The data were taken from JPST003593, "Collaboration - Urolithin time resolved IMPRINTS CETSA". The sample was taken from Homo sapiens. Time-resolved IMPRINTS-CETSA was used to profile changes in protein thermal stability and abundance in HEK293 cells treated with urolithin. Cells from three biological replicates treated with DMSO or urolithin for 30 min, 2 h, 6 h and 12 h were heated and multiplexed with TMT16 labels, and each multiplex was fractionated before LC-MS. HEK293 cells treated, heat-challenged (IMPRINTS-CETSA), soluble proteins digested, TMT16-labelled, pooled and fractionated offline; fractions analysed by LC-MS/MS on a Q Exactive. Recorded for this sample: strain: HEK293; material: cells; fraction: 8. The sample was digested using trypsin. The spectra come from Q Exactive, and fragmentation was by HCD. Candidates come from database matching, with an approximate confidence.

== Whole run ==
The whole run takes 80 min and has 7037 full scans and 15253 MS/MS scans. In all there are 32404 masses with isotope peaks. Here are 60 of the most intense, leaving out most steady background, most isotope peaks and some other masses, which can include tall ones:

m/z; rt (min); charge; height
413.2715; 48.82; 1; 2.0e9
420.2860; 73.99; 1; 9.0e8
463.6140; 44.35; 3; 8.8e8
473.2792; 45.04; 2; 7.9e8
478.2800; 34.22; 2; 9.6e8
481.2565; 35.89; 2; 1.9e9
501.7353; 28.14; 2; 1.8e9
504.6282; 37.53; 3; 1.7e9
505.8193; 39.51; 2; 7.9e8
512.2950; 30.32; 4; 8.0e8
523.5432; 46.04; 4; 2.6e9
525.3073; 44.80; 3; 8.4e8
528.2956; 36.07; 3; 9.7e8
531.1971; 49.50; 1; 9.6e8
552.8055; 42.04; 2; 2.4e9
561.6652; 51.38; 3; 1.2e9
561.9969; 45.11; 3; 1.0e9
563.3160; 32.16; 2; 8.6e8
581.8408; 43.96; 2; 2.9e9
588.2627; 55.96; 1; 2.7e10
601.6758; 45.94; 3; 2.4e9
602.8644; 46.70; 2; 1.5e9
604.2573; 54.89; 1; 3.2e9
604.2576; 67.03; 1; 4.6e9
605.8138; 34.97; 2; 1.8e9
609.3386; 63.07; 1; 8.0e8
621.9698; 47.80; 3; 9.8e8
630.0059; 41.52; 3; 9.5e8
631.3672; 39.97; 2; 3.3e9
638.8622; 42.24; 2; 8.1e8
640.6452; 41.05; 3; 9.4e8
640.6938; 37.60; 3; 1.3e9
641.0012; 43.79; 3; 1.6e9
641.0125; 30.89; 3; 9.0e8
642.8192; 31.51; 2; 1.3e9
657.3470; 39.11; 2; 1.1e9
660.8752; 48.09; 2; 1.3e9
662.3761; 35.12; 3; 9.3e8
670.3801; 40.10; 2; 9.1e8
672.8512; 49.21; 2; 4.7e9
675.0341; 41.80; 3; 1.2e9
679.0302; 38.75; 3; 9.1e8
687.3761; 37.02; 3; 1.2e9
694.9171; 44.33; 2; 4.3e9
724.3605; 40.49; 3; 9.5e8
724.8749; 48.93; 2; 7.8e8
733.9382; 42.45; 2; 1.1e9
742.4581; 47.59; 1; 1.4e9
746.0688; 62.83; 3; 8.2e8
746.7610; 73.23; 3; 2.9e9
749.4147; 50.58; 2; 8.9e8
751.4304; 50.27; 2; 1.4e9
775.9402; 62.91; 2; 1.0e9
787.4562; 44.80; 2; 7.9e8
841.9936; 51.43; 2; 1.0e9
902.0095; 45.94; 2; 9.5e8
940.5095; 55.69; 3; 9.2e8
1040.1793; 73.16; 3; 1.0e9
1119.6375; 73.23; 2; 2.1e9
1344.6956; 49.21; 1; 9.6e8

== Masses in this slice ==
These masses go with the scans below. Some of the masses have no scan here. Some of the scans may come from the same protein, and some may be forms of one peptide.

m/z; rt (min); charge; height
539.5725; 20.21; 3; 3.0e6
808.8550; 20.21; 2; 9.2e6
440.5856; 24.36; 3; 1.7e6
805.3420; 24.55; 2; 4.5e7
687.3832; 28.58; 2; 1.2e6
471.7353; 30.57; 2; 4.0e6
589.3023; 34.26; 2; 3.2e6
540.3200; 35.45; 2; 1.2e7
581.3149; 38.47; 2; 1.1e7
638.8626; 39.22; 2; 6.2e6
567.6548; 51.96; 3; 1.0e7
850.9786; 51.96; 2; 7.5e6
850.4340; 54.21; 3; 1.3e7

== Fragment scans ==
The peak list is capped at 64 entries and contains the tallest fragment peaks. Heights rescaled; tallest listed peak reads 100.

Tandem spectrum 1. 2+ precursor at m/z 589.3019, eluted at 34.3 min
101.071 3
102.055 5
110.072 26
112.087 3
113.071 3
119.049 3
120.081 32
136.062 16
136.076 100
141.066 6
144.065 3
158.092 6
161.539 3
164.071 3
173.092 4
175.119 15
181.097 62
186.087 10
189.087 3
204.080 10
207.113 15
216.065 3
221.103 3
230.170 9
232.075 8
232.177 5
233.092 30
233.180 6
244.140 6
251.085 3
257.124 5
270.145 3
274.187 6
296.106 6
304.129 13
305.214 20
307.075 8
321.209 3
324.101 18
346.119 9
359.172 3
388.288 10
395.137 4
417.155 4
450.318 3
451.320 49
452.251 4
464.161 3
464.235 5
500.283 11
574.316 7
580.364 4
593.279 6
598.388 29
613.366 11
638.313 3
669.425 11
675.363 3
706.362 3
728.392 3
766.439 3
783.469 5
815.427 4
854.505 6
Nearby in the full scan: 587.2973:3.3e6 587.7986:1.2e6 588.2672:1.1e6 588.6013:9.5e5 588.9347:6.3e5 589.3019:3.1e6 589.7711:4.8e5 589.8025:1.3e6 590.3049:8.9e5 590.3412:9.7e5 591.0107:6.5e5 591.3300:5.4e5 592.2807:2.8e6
Rank 1: YC[Carbamidomethyl]ANAFK[TMTpro] - 99%
Labelled peaks:
ion	m/z
F immonium	120.081
Y immonium	136.076
int(ANA)	257.124
a2+	296.106
intact tag	305.214
b2+	324.101
int(C[Carbamidomethyl]AN)	346.119
b3+	395.137
int(C[Carbamidomethyl]ANA)	417.155
y1+	451.320
y2+	598.388
y3+	669.425
y4-NH3+	766.439
y4+	783.469
y5+	854.505

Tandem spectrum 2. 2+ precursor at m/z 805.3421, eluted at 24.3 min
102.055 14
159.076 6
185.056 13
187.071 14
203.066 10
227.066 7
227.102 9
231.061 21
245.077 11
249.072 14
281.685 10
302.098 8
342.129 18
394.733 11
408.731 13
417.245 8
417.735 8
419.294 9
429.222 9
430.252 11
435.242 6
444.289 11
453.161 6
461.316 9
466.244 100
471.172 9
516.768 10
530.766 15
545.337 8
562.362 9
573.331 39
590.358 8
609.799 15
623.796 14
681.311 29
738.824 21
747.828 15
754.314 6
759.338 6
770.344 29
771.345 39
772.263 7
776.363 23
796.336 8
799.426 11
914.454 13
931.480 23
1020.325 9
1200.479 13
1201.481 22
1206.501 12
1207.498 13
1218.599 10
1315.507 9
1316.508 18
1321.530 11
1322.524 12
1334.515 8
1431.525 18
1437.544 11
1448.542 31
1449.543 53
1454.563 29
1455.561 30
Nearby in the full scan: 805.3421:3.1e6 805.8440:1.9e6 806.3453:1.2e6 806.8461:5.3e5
Rank 1: [TMTpro]-REPEDEGEDDD - 99%
Labelled peaks:
ion	m/z
E immonium	102.055
y2-H2O+	231.061
y2+	249.072
int(DEG)	302.098
int(PED)	342.129
b1+	461.316
b5++	466.244
int(EPED)	471.172
b6++	530.766
a2+	562.362
b2-NH3+	573.331
b2+	590.358
b8++	623.796
b9++	681.311
b10++	738.824
parent-H2O++	796.336
b4-NH3+	799.426
b5-NH3+	914.454
b5+	931.480
y9+	1020.325

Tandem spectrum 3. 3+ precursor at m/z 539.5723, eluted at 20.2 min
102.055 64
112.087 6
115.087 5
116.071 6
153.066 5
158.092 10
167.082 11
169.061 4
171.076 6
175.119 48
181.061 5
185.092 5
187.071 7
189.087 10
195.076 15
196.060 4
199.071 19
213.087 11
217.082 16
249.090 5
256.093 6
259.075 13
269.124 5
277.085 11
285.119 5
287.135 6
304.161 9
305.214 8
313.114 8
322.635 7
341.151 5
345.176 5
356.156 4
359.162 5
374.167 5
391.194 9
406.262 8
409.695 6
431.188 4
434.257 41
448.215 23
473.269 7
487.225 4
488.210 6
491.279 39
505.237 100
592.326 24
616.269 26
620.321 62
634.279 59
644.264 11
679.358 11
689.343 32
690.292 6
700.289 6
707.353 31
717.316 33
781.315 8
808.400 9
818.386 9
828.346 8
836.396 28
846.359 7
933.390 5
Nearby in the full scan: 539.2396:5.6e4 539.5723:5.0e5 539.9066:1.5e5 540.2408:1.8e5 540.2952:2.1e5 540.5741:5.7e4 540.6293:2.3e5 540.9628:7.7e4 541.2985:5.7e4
Rank 1: [TMTpro]-EGESEM[Oxidation]EGGSER - 99%
Labelled peaks:
ion	m/z
E immonium	102.055
R-NH3 immonium	112.087
y1-NH3+	158.092
int(GE-H2O)	169.061
y1+	175.119
int(GE)	187.071
int(ES-CO)	189.087
int(ES-H2O)	199.071
int(ES)	217.082
int(EM[Oxidation]-CO)	249.090
int(EM[Oxidation]-H2O)	259.075
int(EM[Oxidation])	277.085
y2-NH3+	287.135
y2+	304.161
intact tag	305.214
y3-NH3+	374.167
y3+	391.194
a1+	406.262
y4-NH3+	431.188
b1+	434.257
y4+	448.215
b2-H2O+	473.269
y5-H2O+	487.225
y5-NH3+	488.210
b2+	491.279
y5+	505.237
a3+	592.326
y6-H2O+	616.269
b3+	620.321
y6+	634.279
a4+	679.358
b4-H2O+	689.343
b4+	707.353
y7-CH4SO+	717.316
y7+	781.315
a5+	808.400
b5-H2O+	818.386
b5+	836.396
y8-CH4SO+	846.359
y9-CH4SO+	933.390

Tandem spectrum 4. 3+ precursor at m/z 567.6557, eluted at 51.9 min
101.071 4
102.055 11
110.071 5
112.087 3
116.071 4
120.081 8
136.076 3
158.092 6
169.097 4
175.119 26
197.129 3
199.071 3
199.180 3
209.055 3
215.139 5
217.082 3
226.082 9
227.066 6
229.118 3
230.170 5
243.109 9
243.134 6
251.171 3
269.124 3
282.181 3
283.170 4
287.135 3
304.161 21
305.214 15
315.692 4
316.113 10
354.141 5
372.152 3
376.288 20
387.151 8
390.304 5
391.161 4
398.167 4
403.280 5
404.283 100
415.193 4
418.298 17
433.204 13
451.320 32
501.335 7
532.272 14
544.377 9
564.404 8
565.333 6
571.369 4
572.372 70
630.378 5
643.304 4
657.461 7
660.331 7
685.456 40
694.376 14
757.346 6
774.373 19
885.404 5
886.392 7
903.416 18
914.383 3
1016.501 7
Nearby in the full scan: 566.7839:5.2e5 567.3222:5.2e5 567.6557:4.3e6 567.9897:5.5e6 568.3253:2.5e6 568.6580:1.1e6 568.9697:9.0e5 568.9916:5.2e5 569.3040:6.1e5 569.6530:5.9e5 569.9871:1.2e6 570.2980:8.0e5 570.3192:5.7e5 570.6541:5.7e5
Rank 1: [TMTpro]-VPALLENQVEER - 99%
Labelled peaks:
ion	m/z
Q immonium	101.071
E immonium	102.055
R-NH3 immonium	112.087
y1-NH3+	158.092
int(PA)	169.097
y1+	175.119
int(LE-CO)	215.139
int(VE)	229.118
int(NQ)	243.109
int(LE)	243.134
int(PAL)	282.181
y2-NH3+	287.135
y2+	304.161
intact tag	305.214
int(ENQ-H2O)	354.141
int(ENQ)	372.152
a1+	376.288
b1+	404.283
y3-H2O+	415.193
y3+	433.204
b2+	501.335
y4+	532.272
a3+	544.377
b3+	572.372
y5-NH3+	643.304
a4+	657.461
y5+	660.331
b4+	685.456
y6-NH3+	757.346
y6+	774.373
y7-H2O+	885.404
y7-NH3+	886.392
y7+	903.416
y8+	1016.501

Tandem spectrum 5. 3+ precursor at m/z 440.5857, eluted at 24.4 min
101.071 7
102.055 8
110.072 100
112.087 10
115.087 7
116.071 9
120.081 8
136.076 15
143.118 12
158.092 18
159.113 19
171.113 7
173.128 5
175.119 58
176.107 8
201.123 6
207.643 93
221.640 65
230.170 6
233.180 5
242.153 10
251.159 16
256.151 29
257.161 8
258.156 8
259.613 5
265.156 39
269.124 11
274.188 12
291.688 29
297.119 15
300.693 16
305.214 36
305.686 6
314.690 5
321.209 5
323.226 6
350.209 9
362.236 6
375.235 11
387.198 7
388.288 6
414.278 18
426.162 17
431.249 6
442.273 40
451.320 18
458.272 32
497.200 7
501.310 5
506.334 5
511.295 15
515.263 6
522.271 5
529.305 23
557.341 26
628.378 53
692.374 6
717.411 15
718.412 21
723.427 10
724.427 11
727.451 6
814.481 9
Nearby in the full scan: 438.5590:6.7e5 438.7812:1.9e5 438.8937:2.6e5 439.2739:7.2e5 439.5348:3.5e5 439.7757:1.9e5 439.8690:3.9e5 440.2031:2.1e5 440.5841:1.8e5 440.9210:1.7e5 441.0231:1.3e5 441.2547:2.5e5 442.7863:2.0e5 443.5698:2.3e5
Rank 1: [TMTpro]-HSVAVM[Oxidation]TVR - 99%
Labelled peaks:
ion	m/z
H immonium	110.072
R-NH3 immonium	112.087
int(VA-CO)	143.118
y1-NH3+	158.092
int(VA)	171.113
int(TV-CO)	173.128
y1+	175.119
int(TV)	201.123
b1++	221.640
b2-H2O++	256.151
y2-NH3+	257.161
b2++	265.156
y2+	274.188
intact tag	305.214
b3-H2O++	305.686
b3++	314.690
b4++	350.209
y3+	375.235
a1+	414.278
b1+	442.273
y4-CH4SO+	458.272
a2+	501.310
b2-H2O+	511.295
y4+	522.271
b2+	529.305
y5-CH4SO+	557.341
b3+	628.378
y6+	692.374
y7-CH4SO+	727.451
y8-CH4SO+	814.481

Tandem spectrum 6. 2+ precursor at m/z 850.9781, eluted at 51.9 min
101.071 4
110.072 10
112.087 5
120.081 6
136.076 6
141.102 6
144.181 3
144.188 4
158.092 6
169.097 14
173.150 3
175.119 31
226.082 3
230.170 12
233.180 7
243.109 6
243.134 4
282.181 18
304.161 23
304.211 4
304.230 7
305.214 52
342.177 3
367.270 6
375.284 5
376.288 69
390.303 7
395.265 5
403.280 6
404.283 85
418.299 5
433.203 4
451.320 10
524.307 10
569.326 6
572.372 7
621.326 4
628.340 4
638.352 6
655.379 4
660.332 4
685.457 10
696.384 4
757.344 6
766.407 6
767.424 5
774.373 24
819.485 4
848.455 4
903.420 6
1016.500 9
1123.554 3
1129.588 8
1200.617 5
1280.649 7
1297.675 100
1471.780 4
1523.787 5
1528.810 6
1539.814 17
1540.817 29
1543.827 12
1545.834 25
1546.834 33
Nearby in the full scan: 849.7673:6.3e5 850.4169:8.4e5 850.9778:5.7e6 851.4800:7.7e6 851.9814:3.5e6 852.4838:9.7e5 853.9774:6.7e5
The same neutral mass as scan 4, at another charge and at about the same time. Shared peaks include that scan's b4+, y1+, y2+, y3+, y5+, y6+, y7+ and y8+.
Rank 1: [TMTpro]-VPALLENQVEER - 99%
Labelled peaks:
ion	m/z
Q immonium	101.071
R-NH3 immonium	112.087
int(PA-CO)	141.102
y1-NH3+	158.092
int(PA)	169.097
y1+	175.119
int(NQ)	243.109
int(LE)	243.134
int(PAL)	282.181
y2+	304.161
intact tag	305.214
int(NQV)	342.177
a1+	376.288
int(PALL)	395.265
b1+	404.283
y3+	433.203
int(PALLE)	524.307
b3+	572.372
int(PALLEN)	638.352
y5+	660.332
b4+	685.457
y6-NH3+	757.344
y6+	774.373
y7+	903.420
y8+	1016.500
y9+	1129.588
y10+	1200.617
y11-NH3+	1280.649
y11+	1297.675

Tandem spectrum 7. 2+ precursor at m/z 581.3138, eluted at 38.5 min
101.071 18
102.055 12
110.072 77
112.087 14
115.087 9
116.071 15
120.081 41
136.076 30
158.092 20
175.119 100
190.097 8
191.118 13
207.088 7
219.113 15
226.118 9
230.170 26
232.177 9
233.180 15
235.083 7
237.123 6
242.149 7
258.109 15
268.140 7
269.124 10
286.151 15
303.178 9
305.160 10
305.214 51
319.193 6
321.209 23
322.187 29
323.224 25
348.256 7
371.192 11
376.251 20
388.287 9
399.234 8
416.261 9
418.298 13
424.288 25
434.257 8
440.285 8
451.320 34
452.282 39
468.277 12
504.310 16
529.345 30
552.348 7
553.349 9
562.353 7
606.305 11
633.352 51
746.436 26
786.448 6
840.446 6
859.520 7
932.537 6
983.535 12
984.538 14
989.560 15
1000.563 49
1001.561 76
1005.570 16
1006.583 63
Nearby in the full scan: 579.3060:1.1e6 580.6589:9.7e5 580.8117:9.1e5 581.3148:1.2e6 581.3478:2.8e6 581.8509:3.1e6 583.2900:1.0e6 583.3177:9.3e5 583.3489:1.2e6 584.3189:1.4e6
Rank 1: [TMTpro]-YVSGEFR - 85%
Labelled peaks:
ion	m/z
E immonium	102.055
R-NH3 immonium	112.087
F immonium	120.081
Y immonium	136.076
y1-NH3+	158.092
y1+	175.119
y2-NH3+	305.160
intact tag	305.214
y2+	322.187
a1+	440.285
b1+	468.277
b5+	840.446

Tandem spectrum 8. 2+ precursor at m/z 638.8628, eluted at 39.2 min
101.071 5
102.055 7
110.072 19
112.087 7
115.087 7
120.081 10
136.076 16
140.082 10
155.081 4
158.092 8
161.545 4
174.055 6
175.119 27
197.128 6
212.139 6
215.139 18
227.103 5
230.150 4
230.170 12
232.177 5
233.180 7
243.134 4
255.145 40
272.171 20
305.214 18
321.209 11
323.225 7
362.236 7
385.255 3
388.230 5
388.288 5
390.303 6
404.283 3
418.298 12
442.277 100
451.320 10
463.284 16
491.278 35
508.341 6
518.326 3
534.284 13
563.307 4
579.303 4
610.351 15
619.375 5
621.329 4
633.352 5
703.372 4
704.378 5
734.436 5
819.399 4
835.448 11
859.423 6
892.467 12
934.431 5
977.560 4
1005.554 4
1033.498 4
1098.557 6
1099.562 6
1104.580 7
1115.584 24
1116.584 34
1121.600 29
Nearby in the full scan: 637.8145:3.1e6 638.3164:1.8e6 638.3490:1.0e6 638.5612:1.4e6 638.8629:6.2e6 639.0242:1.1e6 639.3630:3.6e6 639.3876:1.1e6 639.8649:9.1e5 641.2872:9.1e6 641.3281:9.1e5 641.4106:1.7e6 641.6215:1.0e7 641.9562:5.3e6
Rank 1: [TMTpro]-LSNTDGLPR - 99%
Labelled peaks:
ion	m/z
R-NH3 immonium	112.087
y1-NH3+	158.092
y1+	175.119
y2-NH3+	255.145
y2+	272.171
intact tag	305.214
y3+	385.255
a1+	390.303
b1+	418.298
y4+	442.277
b3+	619.375
b5+	835.448
y8+	859.423
b6+	892.467
a7+	977.560
b7+	1005.554

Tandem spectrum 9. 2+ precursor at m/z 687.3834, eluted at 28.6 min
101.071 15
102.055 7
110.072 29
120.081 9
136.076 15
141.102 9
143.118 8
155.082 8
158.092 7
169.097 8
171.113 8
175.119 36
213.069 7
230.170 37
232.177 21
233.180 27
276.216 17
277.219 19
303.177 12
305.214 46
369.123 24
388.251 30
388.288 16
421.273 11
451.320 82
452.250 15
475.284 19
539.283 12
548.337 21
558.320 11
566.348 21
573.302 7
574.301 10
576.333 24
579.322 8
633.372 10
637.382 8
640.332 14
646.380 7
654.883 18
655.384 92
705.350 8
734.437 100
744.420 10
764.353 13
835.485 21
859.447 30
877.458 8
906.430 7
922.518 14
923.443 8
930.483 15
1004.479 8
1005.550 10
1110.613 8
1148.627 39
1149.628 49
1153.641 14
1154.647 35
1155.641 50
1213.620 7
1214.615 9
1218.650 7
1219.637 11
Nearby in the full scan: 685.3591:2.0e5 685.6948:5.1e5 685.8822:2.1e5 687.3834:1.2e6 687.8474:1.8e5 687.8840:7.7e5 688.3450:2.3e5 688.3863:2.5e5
Rank 1: [TMTpro]-M[Oxidation]STPADK[TMTpro] - 99%
Labelled peaks:
ion	m/z
intact tag	305.214
y1+	451.320
b1+	452.250
b2-CH4SO+	475.284
b2+	539.283
y2-H2O+	548.337
y2+	566.348
b3-CH4SO+	576.333
y3+	637.382
b3+	640.332
parent-CH4SO++	655.384
y4+	734.437
b5-CH4SO+	744.420
y5+	835.485
b6-CH4SO+	859.447
y6+	922.518
b6+	923.443

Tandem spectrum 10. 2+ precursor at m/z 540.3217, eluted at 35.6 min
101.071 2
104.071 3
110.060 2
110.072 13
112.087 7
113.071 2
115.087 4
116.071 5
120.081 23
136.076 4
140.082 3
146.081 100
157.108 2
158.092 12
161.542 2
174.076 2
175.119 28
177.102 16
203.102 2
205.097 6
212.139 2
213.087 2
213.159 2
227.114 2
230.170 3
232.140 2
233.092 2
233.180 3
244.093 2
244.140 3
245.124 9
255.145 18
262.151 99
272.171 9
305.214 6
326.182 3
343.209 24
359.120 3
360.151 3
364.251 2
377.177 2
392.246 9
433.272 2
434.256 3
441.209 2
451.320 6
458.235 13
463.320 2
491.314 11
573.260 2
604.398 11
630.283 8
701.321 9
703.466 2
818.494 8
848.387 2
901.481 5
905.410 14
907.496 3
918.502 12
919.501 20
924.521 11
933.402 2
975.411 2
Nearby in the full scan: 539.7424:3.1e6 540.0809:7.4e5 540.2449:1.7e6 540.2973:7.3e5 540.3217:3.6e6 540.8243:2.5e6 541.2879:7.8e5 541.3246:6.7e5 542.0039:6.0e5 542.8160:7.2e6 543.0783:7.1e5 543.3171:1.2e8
Rank 1: [TMTpro]-SVLVDSR - 99%
Labelled peaks:
ion	m/z
R-NH3 immonium	112.087
y1-H2O+	157.108
y1-NH3+	158.092
y1+	175.119
y2-H2O+	244.140
y2-NH3+	245.124
y2+	262.151
intact tag	305.214
y3-NH3+	360.151
a1+	364.251
y3+	377.177
b1+	392.246
y4-H2O+	458.235
a2+	463.320
b2+	491.314
b3+	604.398
b4+	703.466
b5+	818.494

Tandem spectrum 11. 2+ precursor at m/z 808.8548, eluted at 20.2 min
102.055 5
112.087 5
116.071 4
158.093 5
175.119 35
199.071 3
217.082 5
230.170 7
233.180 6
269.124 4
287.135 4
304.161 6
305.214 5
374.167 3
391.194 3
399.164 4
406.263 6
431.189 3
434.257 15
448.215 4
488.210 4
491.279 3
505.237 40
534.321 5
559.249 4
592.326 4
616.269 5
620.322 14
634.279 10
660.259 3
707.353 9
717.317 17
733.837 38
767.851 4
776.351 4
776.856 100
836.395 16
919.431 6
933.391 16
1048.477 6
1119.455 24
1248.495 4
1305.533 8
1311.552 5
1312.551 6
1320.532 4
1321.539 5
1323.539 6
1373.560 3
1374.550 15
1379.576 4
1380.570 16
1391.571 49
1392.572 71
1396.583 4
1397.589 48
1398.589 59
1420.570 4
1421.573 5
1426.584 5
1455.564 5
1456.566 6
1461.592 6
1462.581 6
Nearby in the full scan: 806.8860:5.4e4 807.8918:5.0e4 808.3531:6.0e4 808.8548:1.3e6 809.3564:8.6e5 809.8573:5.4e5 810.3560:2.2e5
Same neutral mass as scan 3, in a different charge state and at about the same time. The peaks in common include that scan's b4+, b5+, y1+, y2+, y3+, y4+, y5+ and y6+.
Rank 1: [TMTpro]-EGESEM[Oxidation]EGGSER - 99%
Labelled peaks:
ion	m/z
E immonium	102.055
R-NH3 immonium	112.087
y1-NH3+	158.093
y1+	175.119
y2-NH3+	287.135
y2+	304.161
intact tag	305.214
y3-NH3+	374.167
y3+	391.194
a1+	406.263
y4-NH3+	431.189
b1+	434.257
y4+	448.215
y5-NH3+	488.210
b2+	491.279
y5+	505.237
a3+	592.326
y6-H2O+	616.269
b3+	620.322
y6+	634.279
b4+	707.353
y7-CH4SO+	717.317
parent-CH4SO++	776.856
b5+	836.395
b6-CH4SO+	919.431
y9-CH4SO+	933.391
b7-CH4SO+	1048.477
y11-CH4SO+	1119.455

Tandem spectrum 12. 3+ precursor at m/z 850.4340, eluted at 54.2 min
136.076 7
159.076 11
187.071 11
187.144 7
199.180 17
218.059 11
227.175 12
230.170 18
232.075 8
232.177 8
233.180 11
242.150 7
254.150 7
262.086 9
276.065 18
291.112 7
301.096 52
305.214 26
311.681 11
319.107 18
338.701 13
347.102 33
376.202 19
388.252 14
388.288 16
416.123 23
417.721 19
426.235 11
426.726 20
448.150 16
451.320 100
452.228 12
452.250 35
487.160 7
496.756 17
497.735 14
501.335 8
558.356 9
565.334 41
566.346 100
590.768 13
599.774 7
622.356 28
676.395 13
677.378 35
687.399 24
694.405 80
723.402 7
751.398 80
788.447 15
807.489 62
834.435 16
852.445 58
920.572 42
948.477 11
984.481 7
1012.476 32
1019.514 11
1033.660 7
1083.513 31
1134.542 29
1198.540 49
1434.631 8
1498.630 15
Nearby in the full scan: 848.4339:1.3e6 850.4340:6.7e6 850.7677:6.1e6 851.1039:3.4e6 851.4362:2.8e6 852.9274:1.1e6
Rank 1: [TMTpro]-M[Oxidation]LGETC[Carbamidomethyl]ADC[Carbamidomethyl]GTILLQDK[TMTpro] - 99%
Labelled peaks:
ion	m/z
int(GT)	159.076
int(GE)	187.071
int(IL-CO)	199.180
int(C[Carbamidomethyl]G)	218.059
int(IL)	227.175
int(C[Carbamidomethyl]A)	232.075
int(LQ)	242.150
int(TC[Carbamidomethyl])	262.086
int(DC[Carbamidomethyl])	276.065
int(C[Carbamidomethyl]GT-H2O)	301.096
intact tag	305.214
int(C[Carbamidomethyl]GT)	319.107
y3-H2O++	338.701
int(C[Carbamidomethyl]AD)	347.102
int(GETC[Carbamidomethyl])	448.150
y1+	451.320
b1+	452.250
b2-CH4SO+	501.335
b3-CH4SO+	558.356
b2+	565.334
y2+	566.346
b3+	622.356
y3-H2O+	676.395
y3-NH3+	677.378
b4-CH4SO+	687.399
y3+	694.405
a4+	723.402
b4+	751.398
b5-CH4SO+	788.447
y4+	807.489
b5-H2O+	834.435
b5+	852.445
y5+	920.572
b6-CH4SO+	948.477
y15-NH3++	984.481
b6+	1012.476
b7-CH4SO+	1019.514
y6+	1033.660
b7+	1083.513
b8-CH4SO+	1134.542
b8+	1198.540
b11-H2O+	1498.630

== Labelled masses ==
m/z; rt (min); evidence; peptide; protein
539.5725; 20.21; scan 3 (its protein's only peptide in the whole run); [TMTpro]-EGESEM[Oxidation]EGGSER; TCEAL4 (rests on one peptide)
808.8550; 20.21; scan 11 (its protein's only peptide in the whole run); [TMTpro]-EGESEM[Oxidation]EGGSER; TCEAL4 (rests on one peptide)
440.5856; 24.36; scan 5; [TMTpro]-HSVAVM[Oxidation]TVR; RIOK1
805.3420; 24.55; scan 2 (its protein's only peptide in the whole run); [TMTpro]-REPEDEGEDDD; ANP32A (rests on one peptide)
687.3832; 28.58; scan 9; [TMTpro]-M[Oxidation]STPADK[TMTpro]; RIOK1
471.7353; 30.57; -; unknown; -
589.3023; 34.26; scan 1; YC[Carbamidomethyl]ANAFK[TMTpro]; ABCE1
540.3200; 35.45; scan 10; [TMTpro]-SVLVDSR; ELAC2
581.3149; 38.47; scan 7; [TMTpro]-YVSGEFR; RIOK1
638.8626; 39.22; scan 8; [TMTpro]-LSNTDGLPR; MAN2C1
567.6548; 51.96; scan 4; [TMTpro]-VPALLENQVEER; RIOK1
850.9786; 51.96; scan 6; [TMTpro]-VPALLENQVEER; RIOK1
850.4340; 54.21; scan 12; [TMTpro]-M[Oxidation]LGETC[Carbamidomethyl]ADC[Carbamidomethyl]GTILLQDK[TMTpro]; ZNRD2

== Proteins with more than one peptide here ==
- Scans 4, 5, 6, 7 and 9: 4 peptides of Serine/threonine-protein kinase RIO1 (RIOK1, Q9BRS2). These scans cover residues 105-111, 223-229, 371-379 and 482-493 of its 568 residues.